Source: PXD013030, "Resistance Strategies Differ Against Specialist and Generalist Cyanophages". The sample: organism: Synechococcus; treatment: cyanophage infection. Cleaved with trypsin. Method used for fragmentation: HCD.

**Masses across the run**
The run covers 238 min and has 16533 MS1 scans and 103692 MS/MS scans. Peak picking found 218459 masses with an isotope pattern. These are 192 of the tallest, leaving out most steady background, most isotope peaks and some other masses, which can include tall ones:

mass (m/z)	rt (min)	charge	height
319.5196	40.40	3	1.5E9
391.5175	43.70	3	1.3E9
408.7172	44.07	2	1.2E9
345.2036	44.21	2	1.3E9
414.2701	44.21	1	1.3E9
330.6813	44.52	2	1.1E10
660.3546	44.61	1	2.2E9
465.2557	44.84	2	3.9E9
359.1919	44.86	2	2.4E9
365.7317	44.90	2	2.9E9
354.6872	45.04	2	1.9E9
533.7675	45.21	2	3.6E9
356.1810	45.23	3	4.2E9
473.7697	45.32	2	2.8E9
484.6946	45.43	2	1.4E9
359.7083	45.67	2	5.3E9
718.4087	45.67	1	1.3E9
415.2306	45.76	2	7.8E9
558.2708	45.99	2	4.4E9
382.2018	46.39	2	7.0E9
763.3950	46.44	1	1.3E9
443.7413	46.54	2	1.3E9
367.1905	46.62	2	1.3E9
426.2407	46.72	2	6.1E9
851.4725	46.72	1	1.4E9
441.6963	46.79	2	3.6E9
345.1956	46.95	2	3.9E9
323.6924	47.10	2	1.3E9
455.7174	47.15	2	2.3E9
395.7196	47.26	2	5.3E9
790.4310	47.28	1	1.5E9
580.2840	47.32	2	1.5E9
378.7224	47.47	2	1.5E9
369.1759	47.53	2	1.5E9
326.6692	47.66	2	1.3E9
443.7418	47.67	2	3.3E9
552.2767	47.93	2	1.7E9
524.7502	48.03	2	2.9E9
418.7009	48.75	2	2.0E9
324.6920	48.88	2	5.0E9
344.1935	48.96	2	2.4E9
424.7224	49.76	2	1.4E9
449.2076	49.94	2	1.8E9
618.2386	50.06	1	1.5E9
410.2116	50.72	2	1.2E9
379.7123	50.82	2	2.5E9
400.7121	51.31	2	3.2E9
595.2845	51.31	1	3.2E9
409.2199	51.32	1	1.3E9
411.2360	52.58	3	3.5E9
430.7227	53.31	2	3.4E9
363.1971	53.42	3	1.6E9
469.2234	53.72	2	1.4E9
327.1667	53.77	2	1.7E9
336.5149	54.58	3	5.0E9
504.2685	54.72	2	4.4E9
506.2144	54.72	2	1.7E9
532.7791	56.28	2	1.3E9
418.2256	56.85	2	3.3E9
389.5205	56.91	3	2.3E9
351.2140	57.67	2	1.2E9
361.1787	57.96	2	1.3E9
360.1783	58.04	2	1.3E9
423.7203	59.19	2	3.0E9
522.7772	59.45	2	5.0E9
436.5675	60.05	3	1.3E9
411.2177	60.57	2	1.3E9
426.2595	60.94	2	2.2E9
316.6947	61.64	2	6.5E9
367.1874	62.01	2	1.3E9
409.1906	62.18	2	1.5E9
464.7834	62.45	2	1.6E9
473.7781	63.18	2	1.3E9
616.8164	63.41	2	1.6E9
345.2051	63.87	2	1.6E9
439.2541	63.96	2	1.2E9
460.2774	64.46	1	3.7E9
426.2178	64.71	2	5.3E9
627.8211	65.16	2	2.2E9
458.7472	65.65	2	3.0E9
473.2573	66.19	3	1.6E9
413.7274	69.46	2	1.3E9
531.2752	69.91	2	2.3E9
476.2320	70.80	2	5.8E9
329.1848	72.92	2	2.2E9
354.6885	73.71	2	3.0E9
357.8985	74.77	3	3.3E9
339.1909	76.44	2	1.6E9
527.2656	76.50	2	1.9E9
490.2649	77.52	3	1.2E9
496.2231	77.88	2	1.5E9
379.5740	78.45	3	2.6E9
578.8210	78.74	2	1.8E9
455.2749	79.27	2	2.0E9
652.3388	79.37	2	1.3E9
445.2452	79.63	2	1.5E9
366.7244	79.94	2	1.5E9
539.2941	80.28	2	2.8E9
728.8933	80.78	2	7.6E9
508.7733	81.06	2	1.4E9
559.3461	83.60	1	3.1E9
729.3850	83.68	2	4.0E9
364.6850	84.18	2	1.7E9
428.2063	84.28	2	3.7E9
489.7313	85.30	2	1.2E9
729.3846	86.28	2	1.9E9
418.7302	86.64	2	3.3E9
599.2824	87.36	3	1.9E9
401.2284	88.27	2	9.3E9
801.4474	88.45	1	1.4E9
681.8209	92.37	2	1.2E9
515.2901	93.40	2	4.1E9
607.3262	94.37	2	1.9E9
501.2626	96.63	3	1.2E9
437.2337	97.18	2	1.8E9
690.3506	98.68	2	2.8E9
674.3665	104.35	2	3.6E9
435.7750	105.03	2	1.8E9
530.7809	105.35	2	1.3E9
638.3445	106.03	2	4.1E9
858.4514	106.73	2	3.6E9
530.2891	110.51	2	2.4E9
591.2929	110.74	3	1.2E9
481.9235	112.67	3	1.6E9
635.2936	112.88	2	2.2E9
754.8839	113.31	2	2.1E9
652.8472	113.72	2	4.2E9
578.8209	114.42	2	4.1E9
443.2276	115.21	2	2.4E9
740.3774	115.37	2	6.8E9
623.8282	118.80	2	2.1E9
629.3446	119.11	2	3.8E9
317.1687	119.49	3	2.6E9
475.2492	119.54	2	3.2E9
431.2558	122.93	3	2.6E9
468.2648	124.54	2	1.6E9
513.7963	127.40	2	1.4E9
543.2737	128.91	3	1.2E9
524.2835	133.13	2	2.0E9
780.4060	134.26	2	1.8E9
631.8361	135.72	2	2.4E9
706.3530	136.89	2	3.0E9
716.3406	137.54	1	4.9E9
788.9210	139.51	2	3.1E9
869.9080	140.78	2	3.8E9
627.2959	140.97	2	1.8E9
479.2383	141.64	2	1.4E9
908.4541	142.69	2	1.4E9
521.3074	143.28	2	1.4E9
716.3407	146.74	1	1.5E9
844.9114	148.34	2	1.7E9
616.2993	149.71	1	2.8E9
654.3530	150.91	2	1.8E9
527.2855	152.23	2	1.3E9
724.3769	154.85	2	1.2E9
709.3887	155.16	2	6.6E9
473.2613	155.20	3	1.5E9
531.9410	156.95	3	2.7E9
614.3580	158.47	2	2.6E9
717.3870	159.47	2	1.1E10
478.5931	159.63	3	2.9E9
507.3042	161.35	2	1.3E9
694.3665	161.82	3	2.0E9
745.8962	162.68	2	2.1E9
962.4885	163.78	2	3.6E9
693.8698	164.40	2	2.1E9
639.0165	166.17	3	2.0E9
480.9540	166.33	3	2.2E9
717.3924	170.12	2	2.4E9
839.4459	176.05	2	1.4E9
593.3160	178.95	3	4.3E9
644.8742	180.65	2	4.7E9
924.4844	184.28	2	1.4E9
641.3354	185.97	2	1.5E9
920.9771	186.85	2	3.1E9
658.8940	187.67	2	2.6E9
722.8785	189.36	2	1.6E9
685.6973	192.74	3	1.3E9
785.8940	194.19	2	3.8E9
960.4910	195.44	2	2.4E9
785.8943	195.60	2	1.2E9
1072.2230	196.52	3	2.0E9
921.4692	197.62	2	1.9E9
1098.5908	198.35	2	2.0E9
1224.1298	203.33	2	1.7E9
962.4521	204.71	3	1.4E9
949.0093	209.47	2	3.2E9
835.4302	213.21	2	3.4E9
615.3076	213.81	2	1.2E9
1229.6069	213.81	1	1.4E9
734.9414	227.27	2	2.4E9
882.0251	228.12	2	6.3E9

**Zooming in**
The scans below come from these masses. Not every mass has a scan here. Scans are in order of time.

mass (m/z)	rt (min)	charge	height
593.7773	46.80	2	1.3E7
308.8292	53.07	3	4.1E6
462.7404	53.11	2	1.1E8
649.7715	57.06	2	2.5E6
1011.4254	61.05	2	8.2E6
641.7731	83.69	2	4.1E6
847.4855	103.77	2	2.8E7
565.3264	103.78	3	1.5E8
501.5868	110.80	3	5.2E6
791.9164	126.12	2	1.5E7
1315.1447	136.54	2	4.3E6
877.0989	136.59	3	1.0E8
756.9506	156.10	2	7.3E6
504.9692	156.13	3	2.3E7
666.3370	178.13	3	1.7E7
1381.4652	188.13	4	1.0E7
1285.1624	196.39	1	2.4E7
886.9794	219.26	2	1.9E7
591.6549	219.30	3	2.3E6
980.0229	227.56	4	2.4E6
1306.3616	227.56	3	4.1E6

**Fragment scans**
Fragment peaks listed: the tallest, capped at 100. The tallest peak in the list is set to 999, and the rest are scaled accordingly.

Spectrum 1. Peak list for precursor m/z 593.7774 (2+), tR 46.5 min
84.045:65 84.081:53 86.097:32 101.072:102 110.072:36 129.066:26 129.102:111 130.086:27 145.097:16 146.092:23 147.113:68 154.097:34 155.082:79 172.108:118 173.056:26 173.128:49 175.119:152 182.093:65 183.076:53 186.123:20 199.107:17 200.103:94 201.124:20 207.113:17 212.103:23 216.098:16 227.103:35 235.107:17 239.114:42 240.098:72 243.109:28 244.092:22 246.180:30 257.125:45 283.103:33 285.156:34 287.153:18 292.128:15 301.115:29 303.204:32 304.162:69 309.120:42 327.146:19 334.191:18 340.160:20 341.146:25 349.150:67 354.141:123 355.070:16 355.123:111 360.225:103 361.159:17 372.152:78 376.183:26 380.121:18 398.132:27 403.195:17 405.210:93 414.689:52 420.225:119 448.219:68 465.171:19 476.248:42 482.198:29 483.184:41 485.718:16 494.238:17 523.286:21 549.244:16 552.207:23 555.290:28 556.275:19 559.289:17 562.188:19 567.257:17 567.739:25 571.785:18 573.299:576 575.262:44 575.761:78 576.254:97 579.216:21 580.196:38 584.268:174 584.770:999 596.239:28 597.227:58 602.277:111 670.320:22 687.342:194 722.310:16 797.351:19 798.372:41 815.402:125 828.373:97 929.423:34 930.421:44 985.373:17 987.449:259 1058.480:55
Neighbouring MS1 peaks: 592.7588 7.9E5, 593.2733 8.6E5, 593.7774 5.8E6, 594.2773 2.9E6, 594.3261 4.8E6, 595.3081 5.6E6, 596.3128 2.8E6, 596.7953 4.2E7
Peak annotations: 175.119: y1, 304.162: y2, 405.210: y3, 476.248: y4, 573.299: y5, 287.153: y5²⁺, 687.342: y6, 815.402: y7, 930.421: y8, 987.449: y9, 1058.480: y10, 200.103: b2, 257.125: b3, 372.152: b4, 555.290: y5-H2O, 556.275: y5-NH3, 670.320: y6-NH3, 798.372: y7-NH3, 485.718: y9-NH3²⁺, 182.093: b2-H2O, 183.076: b2-NH3, 239.114: b3-H2O, 240.098: b3-NH3, 354.141: b4-H2O, 355.123: b4-NH3, 482.198: b5-H2O, 483.184: b5-NH3, 596.239: b6-H2O, 597.227: b6-NH3, 101.072: a1, 172.108: a2, 584.770: precursor-H2O²⁺, 129.066: int(AG), 173.056: int(GD), 212.103: int(NP), 216.098: int(DQ-CO), 243.109: int(QN), 244.092: int(DQ), 301.115: int(GDQ), 340.160: int(QNP), 84.045: immonium E-H2O
First choice: QAGDQNPATER (confidence 99%)

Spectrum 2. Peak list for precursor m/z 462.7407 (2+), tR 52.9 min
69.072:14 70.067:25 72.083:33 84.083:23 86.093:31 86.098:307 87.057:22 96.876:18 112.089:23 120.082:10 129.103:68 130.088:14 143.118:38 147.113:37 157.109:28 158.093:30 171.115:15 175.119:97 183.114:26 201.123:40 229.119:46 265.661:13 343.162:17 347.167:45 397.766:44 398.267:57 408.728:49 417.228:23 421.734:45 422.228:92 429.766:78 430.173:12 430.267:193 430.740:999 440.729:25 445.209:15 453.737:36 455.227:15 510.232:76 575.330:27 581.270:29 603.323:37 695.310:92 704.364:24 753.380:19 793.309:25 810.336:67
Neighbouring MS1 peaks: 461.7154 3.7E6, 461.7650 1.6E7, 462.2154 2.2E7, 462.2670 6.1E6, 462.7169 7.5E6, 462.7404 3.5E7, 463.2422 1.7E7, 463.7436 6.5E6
Peak annotations: 175.119: y1, 603.323: b5, 157.109: y1-H2O, 158.093: y1-NH3, 575.330: a5, 430.740: precursor-CH4SO²⁺, 453.737: precursor-H2O²⁺, 70.067: immonium P, 120.082: immonium F
First choice: RTPTFM(+15.99)R (confidence 90%)

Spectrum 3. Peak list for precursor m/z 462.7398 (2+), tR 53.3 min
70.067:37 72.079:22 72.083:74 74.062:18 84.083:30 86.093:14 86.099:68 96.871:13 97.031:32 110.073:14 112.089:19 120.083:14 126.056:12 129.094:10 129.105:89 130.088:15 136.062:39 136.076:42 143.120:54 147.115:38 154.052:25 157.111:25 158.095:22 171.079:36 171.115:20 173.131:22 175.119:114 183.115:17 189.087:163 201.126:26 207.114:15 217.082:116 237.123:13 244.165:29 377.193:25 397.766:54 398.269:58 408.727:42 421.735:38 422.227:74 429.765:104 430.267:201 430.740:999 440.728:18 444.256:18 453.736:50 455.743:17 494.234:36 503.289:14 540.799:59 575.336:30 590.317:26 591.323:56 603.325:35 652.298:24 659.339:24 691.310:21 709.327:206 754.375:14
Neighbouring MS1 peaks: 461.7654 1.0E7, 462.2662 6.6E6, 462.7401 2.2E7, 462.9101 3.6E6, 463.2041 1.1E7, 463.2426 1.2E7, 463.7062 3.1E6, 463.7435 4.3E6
Peak annotations: 175.119: y1, 603.325: b5, 158.095: y1-NH3, 430.740: precursor-CH4SO²⁺, 453.736: precursor-H2O²⁺, 70.067: immonium P, 120.083: immonium F
First choice: RTPTFM(+15.99)R (confidence 90%)

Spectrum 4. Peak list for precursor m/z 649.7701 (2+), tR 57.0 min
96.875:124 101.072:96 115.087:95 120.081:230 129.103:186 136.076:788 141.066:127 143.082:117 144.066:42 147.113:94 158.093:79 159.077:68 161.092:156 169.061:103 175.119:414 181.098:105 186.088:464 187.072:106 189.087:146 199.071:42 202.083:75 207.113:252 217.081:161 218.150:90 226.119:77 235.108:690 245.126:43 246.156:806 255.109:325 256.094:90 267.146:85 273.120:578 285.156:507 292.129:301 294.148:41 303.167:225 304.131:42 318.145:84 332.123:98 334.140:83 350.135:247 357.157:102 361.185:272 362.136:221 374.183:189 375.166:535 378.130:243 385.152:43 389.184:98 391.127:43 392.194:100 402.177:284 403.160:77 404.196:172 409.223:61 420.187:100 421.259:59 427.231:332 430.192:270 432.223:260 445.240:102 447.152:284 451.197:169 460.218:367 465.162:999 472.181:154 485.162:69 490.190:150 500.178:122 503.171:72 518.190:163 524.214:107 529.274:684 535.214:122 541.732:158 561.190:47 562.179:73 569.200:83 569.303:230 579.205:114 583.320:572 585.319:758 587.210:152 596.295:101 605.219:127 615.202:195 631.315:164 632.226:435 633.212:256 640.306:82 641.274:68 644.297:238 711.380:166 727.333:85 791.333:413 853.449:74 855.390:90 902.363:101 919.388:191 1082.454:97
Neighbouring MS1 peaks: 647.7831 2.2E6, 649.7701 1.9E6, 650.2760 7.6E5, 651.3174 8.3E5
Peak annotations: 175.119: y1, 246.156: y2, 361.185: y3, 432.223: y4, 529.274: y5, 644.297: y6, 791.333: y7, 919.388: y8, 1082.454: y9, 541.732: y9²⁺, 217.081: b2, 158.093: y1-NH3, 727.333: y7-CH4SO, 855.390: y8-CH4SO, 902.363: y8-NH3, 451.197: y8-H2O²⁺, 199.071: b2-H2O, 362.136: b3-H2O, 490.190: b4-H2O, 189.087: a2, 391.127: int(QM(+15.99)D), 101.072: immonium Q, 136.076: immonium Y
First choice: DTYQM(+15.99)DPAN(+0.98)AR (confidence 99%)

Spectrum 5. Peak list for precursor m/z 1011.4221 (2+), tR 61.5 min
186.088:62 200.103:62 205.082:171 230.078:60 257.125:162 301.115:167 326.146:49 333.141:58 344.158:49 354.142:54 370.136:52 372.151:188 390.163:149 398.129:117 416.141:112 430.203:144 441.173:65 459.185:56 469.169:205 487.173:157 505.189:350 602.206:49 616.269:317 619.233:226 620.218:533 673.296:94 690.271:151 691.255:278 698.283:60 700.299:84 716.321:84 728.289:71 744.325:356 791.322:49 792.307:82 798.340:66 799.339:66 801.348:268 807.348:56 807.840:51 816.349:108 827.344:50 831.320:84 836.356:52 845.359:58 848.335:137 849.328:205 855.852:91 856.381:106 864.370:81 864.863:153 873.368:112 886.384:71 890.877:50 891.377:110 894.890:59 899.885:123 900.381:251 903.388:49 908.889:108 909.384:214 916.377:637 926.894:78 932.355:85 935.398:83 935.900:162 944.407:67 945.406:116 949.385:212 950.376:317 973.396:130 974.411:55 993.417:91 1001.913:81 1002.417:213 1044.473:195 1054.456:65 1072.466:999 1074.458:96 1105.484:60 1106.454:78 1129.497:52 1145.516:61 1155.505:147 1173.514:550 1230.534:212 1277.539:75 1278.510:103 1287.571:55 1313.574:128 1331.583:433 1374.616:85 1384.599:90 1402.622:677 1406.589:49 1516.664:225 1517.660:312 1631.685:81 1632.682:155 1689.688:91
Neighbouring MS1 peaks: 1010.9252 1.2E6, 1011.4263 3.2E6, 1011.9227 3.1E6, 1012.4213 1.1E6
Peak annotations: none made
First choice: no confident match

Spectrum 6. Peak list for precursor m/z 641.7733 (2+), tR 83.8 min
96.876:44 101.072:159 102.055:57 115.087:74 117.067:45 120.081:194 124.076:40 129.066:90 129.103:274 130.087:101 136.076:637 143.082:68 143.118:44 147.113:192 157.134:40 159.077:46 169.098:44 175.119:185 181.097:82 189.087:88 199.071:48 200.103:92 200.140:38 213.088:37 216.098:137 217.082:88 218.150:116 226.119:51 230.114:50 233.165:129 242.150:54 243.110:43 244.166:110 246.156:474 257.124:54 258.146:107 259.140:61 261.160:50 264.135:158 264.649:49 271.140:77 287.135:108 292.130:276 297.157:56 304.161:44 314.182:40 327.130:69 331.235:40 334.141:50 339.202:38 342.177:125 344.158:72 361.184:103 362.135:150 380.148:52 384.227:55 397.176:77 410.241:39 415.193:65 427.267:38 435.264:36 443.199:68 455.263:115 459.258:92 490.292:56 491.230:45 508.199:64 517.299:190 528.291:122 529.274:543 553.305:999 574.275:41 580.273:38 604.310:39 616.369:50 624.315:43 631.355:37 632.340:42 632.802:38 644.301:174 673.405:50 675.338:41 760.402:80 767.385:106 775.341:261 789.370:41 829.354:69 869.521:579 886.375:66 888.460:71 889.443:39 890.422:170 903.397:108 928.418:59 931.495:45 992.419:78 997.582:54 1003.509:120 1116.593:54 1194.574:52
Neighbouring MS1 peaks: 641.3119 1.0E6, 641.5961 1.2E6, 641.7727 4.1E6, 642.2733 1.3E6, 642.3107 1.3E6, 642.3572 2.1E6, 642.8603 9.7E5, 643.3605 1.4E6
Against scan 4, the neutral mass is about 15.99 Da lighter. Shared peaks include scan 4's b2, y1, y2, y3, y5 and y6. Shifted by that mass: that scan's y7 to 775.341, y8 to 903.397.
Peak annotations: 175.119: y1, 246.156: y2, 361.184: y3, 529.274: y5, 644.301: y6, 775.341: y7, 903.397: y8, 217.082: b2, 380.148: b3, 508.199: b4, 344.158: y3-NH3, 415.193: y4-NH3, 886.375: y8-NH3, 443.199: y8-H2O²⁺, 199.071: b2-H2O, 362.135: b3-H2O, 189.087: a2, 101.072: immonium Q, 136.076: immonium Y
First choice: DTYQMDPAN(+0.98)AR (confidence 98%)

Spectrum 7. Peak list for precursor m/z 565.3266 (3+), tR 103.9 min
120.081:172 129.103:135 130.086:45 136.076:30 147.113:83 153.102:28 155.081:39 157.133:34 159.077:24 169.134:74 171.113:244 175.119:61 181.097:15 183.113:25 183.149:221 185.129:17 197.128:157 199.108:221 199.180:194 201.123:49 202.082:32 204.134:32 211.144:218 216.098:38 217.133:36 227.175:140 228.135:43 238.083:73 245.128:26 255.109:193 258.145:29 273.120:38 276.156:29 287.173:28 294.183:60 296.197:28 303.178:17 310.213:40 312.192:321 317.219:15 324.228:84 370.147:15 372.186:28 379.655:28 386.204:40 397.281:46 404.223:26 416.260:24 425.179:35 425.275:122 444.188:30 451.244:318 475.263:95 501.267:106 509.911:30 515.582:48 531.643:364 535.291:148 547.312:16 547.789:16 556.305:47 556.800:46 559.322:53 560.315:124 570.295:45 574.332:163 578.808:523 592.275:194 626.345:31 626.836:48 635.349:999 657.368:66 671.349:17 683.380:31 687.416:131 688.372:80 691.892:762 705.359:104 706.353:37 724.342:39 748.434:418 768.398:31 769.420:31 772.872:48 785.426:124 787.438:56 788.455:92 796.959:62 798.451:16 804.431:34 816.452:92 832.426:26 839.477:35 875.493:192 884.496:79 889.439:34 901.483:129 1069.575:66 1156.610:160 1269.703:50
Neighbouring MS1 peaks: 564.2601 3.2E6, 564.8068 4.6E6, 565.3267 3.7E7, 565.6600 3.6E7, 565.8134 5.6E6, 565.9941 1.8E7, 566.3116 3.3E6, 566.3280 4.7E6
Peak annotations: 147.113: y1, 276.156: y2, 501.267: y4, 657.368: y5, 785.426: y6, 884.496: y7, 1069.575: y9, 535.291: y9²⁺, 1156.610: y10, 578.808: y10²⁺, 1269.703: y11, 635.349: y11²⁺, 691.892: y12²⁺, 748.434: y13²⁺, 796.959: y14²⁺, 531.643: y14³⁺, 199.108: b2, 312.192: b3, 425.275: b4, 129.103: y1-H2O, 130.086: y1-NH3, 258.145: y2-H2O, 386.204: y3-H2O, 768.398: y6-NH3, 570.295: y10-NH3²⁺, 626.345: y11-H2O²⁺, 626.836: y11-NH3²⁺, 683.380: y12-NH3²⁺, 181.097: b2-H2O, 294.183: b3-H2O, 171.113: a2, 397.281: a4, 559.322: precursor-H2O³⁺, 183.113: int(IS-H2O), 183.149: int(PL-CO), 199.180: int(LI-CO), 201.123: int(IS), 211.144: int(PL), 227.175: int(LI), 228.135: int(QV), 255.109: int(SGQ-H2O), 273.120: int(SGQ), 324.228: int(PLI), 372.186: int(SGQV)
First choice: TPLIISGQVQRPQEK (confidence 99%)

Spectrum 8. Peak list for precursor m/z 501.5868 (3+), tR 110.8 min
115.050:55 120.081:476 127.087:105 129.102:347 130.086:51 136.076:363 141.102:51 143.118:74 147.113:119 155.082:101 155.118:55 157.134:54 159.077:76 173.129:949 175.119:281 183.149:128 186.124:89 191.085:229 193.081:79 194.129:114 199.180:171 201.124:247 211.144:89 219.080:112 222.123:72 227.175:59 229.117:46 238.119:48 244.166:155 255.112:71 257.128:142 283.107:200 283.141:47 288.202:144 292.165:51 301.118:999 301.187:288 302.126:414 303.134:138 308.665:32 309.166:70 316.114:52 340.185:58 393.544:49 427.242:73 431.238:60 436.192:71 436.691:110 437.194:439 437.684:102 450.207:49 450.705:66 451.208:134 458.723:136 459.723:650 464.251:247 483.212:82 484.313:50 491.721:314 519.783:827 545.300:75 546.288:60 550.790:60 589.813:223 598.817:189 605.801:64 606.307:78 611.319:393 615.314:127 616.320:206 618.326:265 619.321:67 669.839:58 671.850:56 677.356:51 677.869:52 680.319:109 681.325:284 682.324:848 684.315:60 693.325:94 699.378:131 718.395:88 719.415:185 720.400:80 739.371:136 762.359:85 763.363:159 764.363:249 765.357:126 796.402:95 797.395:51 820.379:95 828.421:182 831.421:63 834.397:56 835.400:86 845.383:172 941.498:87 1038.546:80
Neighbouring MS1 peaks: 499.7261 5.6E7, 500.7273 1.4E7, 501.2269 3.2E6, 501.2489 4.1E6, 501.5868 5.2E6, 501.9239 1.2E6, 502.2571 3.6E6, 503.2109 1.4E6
Peak annotations: 147.113: y1, 244.166: y2, 301.187: y3, 464.251: y4, 611.319: y5, 739.371: y7, 796.402: y8, 669.839: y13²⁺, 292.165: b2, 763.363: b7, 820.379: b8, 129.102: y1-H2O, 130.086: y1-NH3, 120.081: immonium F, 136.076: immonium Y, 764.363: b7 isotope
First choice: YKIDEGGGAFYGPK as its M+1 isotope (confidence 98%)

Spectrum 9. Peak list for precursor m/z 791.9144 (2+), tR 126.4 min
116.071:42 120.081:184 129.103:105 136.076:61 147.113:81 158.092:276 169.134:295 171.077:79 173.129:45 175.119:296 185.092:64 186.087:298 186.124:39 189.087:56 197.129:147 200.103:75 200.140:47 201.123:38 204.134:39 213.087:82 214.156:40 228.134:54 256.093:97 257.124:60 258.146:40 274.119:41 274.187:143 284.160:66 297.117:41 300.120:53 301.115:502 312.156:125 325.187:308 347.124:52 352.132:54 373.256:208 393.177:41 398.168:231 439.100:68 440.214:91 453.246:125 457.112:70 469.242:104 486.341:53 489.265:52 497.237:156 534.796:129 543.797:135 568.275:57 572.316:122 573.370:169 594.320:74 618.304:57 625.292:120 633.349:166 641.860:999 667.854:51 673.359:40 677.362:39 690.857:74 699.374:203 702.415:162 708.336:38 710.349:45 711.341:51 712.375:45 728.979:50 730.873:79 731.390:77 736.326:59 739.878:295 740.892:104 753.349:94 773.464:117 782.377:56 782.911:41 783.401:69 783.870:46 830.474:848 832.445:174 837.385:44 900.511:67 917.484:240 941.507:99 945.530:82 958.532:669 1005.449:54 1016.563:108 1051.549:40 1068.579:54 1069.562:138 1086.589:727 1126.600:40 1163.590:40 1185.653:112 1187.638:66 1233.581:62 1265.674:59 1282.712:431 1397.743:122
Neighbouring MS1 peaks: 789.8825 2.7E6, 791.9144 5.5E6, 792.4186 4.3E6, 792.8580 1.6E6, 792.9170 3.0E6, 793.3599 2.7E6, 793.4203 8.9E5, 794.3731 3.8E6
Peak annotations: 175.119: y1, 274.187: y2, 373.256: y3, 486.341: y4, 573.370: y5, 702.415: y6, 830.474: y8, 958.532: y9, 1086.589: y10, 543.797: y10²⁺, 1185.653: y11, 1282.712: y12, 641.860: y12²⁺, 1397.743: y13, 699.374: y13²⁺, 186.087: b2, 301.115: b3, 398.168: b4, 497.237: b5, 625.292: b6, 753.349: b7, 941.507: y9-NH3, 1068.579: y10-H2O, 1069.562: y10-NH3, 534.796: y10-H2O²⁺, 633.349: y12-NH3²⁺, 690.857: y13-NH3²⁺, 736.326: b7-NH3, 158.092: a2, 469.242: a5, 782.911: precursor-H2O²⁺, 783.401: precursor-NH3²⁺, 169.134: int(PV-CO), 173.129: int(SI-CO), 185.092: int(DP-CO), 197.129: int(PV), 200.140: int(VQ-CO), 201.123: int(SI), 213.087: int(DP), 228.134: int(VQ), 257.124: int(QQ), 312.156: int(DPV), 325.187: int(PVQ), 440.214: int(DPVQ), 453.246: int(PVQQ)
First choice: (+57.02)-GADPVQQGAESIVVR (confidence 70%)

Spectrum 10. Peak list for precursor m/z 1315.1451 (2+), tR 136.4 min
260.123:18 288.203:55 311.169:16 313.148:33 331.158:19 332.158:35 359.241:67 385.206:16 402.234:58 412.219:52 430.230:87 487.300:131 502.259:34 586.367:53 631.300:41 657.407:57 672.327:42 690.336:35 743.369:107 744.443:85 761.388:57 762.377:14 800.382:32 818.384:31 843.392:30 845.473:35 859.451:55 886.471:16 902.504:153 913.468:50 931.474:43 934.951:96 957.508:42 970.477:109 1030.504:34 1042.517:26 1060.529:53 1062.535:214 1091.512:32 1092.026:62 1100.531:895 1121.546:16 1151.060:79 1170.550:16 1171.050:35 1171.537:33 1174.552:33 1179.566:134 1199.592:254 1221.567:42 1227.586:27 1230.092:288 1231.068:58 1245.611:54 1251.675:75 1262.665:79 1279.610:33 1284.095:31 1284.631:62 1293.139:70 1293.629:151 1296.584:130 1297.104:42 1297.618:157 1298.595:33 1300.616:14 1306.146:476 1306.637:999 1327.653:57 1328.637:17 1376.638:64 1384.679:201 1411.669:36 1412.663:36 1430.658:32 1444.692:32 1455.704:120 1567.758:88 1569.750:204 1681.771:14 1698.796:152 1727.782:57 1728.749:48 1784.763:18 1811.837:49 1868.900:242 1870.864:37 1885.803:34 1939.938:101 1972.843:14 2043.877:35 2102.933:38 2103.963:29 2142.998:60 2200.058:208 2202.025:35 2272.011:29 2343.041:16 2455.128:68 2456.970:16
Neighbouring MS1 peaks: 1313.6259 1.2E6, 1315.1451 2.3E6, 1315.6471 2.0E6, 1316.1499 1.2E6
Peak annotations: 288.203: y2, 359.241: y3, 487.300: y4, 586.367: y5, 657.407: y6, 744.443: y7, 845.473: y8, 902.504: y9, 1062.535: y10, 1199.592: y11, 1327.653: y12, 1384.679: y13, 1455.704: y14, 1569.750: y15, 1698.796: y16, 1868.900: y18, 934.951: y18²⁺, 1939.938: y19, 970.477: y19²⁺, 2200.058: y21, 1100.531: y21²⁺, 1151.060: y22²⁺, 1179.566: y23²⁺, 1230.092: y24²⁺, 1279.610: y25²⁺, 430.230: b5, 690.336: b7, 761.388: b8, 931.474: b10, 1060.529: b11, 1174.552: b12, 1245.611: b13, 1567.758: b16, 1727.782: b17, 2142.998: b22, 1171.537: b24²⁺, 2455.128: b25, 1681.771: y16-NH3, 1091.512: y21-H2O²⁺, 1092.026: y21-NH3²⁺, 1170.550: y23-H2O²⁺, 1171.050: y23-NH3²⁺, 1221.567: y24-NH3²⁺, 311.169: b4-H2O, 412.219: b5-H2O, 672.327: b7-H2O, 743.369: b8-H2O, 800.382: b9-H2O, 913.468: b10-H2O, 1042.517: b11-H2O, 1227.586: b13-H2O, 1284.631: b14-H2O, 1412.663: b15-H2O, 402.234: a5, 1306.146: precursor-H2O²⁺, 1306.637: precursor-NH3²⁺, 260.123: int(TGT), 332.158: int(PYA)
First choice: AVTGTPYAGLENAGQHC(+57.02)GTSAVQAIR (confidence 99%)

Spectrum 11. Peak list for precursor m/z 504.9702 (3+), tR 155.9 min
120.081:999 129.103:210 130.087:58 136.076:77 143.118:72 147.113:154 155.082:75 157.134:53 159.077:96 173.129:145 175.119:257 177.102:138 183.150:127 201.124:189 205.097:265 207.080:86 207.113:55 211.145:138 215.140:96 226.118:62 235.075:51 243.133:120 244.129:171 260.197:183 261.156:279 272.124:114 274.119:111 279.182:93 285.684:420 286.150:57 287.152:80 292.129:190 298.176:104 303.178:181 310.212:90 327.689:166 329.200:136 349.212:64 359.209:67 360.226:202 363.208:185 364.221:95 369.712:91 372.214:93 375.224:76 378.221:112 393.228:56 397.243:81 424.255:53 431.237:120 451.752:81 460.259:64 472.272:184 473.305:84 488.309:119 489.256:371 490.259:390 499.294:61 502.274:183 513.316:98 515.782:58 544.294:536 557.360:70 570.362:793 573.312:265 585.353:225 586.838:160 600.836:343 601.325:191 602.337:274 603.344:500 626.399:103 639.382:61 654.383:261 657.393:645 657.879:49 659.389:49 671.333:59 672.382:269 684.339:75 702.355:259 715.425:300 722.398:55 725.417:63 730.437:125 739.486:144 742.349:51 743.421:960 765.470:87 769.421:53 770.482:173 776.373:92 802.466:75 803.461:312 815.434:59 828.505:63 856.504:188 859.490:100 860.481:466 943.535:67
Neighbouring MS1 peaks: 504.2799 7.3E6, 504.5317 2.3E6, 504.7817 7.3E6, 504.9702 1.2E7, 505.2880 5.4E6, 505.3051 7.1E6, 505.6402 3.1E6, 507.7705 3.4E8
Peak annotations: 147.113: y1, 261.156: y2, 360.226: y3, 473.305: y4, 570.362: y5, 285.684: y5²⁺, 657.393: y6, 329.200: y6²⁺, 770.482: y7, 472.272: b4, 585.353: b5, 672.382: b6, 743.421: b7, 372.214: b7²⁺, 856.504: b8, 943.535: b9, 129.103: y1-H2O, 130.087: y1-NH3, 244.129: y2-NH3, 639.382: y6-H2O, 287.152: b2-NH3, 327.689: b6-H2O²⁺, 725.417: b7-H2O, 363.208: b7-H2O²⁺, 557.360: a5, 715.425: a7, 828.505: a8, 499.294: precursor-NH3³⁺, 298.176: int(LSP), 310.212: int(PLV), 397.243: int(SPLV), 424.255: int(PLVN), 120.081: immonium F
First choice: FRPALSALSPLVNK (confidence 99%)

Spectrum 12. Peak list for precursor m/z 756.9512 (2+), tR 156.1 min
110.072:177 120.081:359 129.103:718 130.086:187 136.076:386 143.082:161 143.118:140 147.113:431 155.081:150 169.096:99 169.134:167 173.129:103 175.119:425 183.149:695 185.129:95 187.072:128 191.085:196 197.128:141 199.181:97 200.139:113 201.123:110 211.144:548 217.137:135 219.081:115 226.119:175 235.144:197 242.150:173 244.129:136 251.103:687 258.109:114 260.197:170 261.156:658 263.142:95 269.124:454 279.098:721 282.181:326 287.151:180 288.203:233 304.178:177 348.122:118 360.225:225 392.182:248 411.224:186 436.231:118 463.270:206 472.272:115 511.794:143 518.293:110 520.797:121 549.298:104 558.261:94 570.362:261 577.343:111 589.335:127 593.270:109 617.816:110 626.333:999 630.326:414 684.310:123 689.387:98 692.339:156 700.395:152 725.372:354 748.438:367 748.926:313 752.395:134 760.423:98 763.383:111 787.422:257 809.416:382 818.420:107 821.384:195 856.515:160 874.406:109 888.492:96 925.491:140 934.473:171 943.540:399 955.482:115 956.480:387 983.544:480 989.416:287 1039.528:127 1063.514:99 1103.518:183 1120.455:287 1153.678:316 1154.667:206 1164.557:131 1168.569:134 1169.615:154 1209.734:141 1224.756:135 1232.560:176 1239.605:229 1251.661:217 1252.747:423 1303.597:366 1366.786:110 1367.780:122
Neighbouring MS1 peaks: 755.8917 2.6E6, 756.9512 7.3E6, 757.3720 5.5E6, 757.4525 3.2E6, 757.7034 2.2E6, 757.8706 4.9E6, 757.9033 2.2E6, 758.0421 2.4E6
The same neutral mass as scan 11, in a different charge state and at about the same time. The peaks in common include scan 11's b4, b8, b9, y1, y2, y3 and y5.
Peak annotations: 147.113: y1, 261.156: y2, 360.225: y3, 570.362: y5, 1209.734: y12, 304.178: b2, 472.272: b4, 856.515: b8, 943.540: b9, 520.797: b10²⁺, 1153.678: b11, 577.343: b11²⁺, 1252.747: b12, 1366.786: b13, 129.103: y1-H2O, 130.086: y1-NH3, 244.129: y2-NH3, 287.151: b2-NH3, 463.270: b9-H2O²⁺, 511.794: b10-H2O²⁺, 1224.756: a12, 748.438: precursor-NH3²⁺, 282.181: int(PAL), 120.081: immonium F, 1367.780: b13 isotope
First choice: FRPALSALSPLVNK (confidence 99%)
Another precursor seems to contribute: YVPGNPVSPDDLLK (2+, m/z 757.40): 260.197: y2, 263.142: b2, 700.395: y6, 787.422: y7, 983.544: y9, 1251.661: y12

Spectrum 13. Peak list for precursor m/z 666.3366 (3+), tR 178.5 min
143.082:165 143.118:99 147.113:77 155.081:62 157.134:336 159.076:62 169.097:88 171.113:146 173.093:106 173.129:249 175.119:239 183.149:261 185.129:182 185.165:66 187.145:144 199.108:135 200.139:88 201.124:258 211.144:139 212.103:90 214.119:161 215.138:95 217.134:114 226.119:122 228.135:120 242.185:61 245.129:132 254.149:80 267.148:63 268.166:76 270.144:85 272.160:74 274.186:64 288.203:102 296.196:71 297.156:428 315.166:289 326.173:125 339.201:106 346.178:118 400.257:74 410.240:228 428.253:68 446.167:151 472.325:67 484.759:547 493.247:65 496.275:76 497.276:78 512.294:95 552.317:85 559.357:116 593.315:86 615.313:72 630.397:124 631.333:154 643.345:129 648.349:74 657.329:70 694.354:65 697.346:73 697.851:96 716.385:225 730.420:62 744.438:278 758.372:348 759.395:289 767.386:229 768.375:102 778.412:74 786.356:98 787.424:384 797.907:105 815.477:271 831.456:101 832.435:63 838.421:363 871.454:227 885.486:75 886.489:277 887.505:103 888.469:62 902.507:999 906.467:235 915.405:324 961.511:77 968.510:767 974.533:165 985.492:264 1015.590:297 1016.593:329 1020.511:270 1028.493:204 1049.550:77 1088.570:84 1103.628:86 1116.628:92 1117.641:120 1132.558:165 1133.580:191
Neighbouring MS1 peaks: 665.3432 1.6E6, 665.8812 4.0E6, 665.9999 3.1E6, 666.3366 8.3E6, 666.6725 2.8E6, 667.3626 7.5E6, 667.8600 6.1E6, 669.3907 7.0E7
Peak annotations: none made
First choice: unassigned
Part of the spectrum fits: AAATISANASAIIR (2+, m/z 665.38): 143.082: b2, 175.119: y1, 214.119: b3, 288.203: y2, 315.166: b4, 428.253: b5, 472.325: y4, 559.357: y5, 630.397: y6, 744.438: y7, 815.477: y8, 902.507: y9, 1015.590: y10

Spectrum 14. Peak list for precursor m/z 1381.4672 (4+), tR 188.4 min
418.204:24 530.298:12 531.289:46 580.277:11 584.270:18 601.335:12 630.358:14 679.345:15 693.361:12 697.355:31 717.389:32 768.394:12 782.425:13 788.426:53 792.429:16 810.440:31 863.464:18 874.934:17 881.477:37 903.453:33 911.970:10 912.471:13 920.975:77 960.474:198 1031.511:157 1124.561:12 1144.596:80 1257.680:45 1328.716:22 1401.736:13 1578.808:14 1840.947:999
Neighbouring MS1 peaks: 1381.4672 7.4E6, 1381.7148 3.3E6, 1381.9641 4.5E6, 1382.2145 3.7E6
Peak annotations: none made
First choice: unknown

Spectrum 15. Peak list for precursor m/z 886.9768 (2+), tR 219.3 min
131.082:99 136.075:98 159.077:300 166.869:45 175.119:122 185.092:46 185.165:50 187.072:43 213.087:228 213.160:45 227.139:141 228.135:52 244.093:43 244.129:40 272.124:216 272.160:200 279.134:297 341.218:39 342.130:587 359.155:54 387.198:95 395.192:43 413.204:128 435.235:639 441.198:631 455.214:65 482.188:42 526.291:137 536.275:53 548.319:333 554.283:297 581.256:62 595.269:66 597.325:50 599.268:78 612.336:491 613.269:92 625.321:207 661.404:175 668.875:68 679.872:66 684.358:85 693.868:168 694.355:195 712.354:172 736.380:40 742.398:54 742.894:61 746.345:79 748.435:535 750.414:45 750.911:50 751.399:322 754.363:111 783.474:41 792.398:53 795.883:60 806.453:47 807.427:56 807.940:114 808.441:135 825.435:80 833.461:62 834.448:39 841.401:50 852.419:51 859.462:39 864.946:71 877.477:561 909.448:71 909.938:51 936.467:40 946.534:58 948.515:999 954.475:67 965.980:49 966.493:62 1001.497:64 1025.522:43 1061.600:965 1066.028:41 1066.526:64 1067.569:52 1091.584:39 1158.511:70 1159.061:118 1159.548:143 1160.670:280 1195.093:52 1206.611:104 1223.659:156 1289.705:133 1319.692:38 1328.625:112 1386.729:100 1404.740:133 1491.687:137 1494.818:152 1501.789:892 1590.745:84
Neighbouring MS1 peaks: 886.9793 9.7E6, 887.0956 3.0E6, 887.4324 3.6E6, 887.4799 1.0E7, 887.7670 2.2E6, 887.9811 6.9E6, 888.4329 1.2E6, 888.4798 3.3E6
Peak annotations: 279.134: y2, 435.235: y3, 548.319: y4, 661.404: y5, 748.435: y6, 877.477: y7, 948.515: y8, 1061.600: y9, 1160.670: y10, 1289.705: y11, 1404.740: y12, 1501.789: y13, 751.399: y13²⁺, 807.940: y14²⁺, 159.077: b2, 272.160: b3, 712.354: b7, 825.435: b8, 1025.522: b10, 1494.818: b14, 859.462: y7-H2O, 1386.729: y12-H2O, 693.868: y12-H2O²⁺, 694.355: y12-NH3²⁺, 742.398: y13-H2O²⁺, 834.448: y15-H2O²⁺, 595.269: b6-H2O, 807.427: b8-H2O, 131.082: a2, 684.358: a7, 185.092: int(PD-CO), 185.165: int(VL-CO), 213.087: int(PD), 213.160: int(VL), 342.130: int(PDE), 441.198: int(PDEV), 455.214: int(LPDE), 554.283: int(PDEVL), 625.321: int(PDEVLA), 136.075: immonium Y, 742.894: y13-H2O²⁺ isotope, 808.441: y14²⁺ isotope
First choice: SALPDEVLAESLIRYP (confidence 99%)

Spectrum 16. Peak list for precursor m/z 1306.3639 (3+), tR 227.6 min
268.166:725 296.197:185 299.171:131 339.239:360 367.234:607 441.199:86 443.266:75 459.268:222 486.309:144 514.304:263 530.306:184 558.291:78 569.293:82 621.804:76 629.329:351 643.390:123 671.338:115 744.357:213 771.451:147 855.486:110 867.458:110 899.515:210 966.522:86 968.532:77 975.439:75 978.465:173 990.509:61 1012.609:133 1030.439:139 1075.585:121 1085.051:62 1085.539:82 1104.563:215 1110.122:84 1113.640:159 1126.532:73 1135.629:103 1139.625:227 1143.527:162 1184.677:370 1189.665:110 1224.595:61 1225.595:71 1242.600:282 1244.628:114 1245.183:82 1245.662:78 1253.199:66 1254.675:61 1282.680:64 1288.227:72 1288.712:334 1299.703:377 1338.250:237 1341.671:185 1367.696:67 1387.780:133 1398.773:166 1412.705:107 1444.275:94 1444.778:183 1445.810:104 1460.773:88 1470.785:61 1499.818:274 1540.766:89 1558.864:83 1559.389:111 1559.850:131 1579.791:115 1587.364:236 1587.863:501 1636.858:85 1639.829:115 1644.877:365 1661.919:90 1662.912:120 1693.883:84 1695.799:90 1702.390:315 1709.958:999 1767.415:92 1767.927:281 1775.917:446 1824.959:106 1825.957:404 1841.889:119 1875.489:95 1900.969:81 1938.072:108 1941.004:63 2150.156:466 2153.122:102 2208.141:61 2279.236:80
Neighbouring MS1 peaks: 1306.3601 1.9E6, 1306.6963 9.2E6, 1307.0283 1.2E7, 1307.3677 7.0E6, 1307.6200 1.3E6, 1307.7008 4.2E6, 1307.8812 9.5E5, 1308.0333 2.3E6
Peak annotations: 459.268: y4, 530.306: y5, 643.390: y6, 771.451: y7, 899.515: y8, 1113.640: y10, 1184.677: y11, 1299.703: y12, 1398.773: y13, 1499.818: y14, 1709.958: y16, 855.486: y16²⁺, 1938.072: y18, 2150.156: y20, 1075.585: y20²⁺, 1139.625: y21²⁺, 1253.199: y23²⁺, 1288.712: y24²⁺, 1338.250: y25²⁺, 1387.780: y26²⁺, 1558.864: y29²⁺, 1587.364: y30²⁺, 1644.877: y31²⁺, 1702.390: y32²⁺, 1775.917: y33²⁺, 268.166: b3, 367.234: b4, 514.304: b5, 629.329: b6, 744.357: b7, 1030.439: b10, 1143.527: b11, 1242.600: b12, 1341.671: b13, 1412.705: b14, 1540.766: b15, 1639.829: b16, 1767.927: b17, 990.509: b19²⁺, 2208.141: b21, 1104.563: b21²⁺, 1282.680: y12-NH3, 1693.883: y32-NH3²⁺, 1767.415: y33-NH3²⁺, 1224.595: b12-H2O, 339.239: a4, 486.309: a5, 296.197: int(PVV), 299.171: int(VAQ), 441.199: int(PDLD), 443.266: int(PVVF), 558.291: int(PVVFD), 1225.595: b12-H2O isotope, 1587.863: y30²⁺ isotope
First choice: APVVFDN(+0.98)GNDLVVAQVKPDLDPITVDATLQQLAGNLR (confidence 95%)

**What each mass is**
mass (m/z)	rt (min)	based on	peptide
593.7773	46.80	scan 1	QAGDQNPATER
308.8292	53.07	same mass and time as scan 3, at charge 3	RTPTFM(+15.99)R
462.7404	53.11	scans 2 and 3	RTPTFM(+15.99)R
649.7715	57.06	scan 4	DTYQM(+15.99)DPAN(+0.98)AR
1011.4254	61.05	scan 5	no label
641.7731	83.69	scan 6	DTYQMDPAN(+0.98)AR
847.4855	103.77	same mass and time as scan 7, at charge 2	TPLIISGQVQRPQEK
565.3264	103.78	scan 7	TPLIISGQVQRPQEK
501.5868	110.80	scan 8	YKIDEGGGAFYGPK as its M+1 isotope
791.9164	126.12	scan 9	(+57.02)-GADPVQQGAESIVVR (uncertain)
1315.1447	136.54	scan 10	AVTGTPYAGLENAGQHC(+57.02)GTSAVQAIR
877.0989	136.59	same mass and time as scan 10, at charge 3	AVTGTPYAGLENAGQHC(+57.02)GTSAVQAIR
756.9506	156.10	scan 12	FRPALSALSPLVNK
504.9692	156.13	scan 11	FRPALSALSPLVNK
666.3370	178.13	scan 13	no label
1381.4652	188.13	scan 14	no label
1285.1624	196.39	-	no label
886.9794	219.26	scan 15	SALPDEVLAESLIRYP
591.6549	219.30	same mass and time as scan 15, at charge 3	SALPDEVLAESLIRYP
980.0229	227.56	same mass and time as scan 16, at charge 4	APVVFDN(+0.98)GNDLVVAQVKPDLDPITVDATLQQLAGNLR
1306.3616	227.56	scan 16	APVVFDN(+0.98)GNDLVVAQVKPDLDPITVDATLQQLAGNLR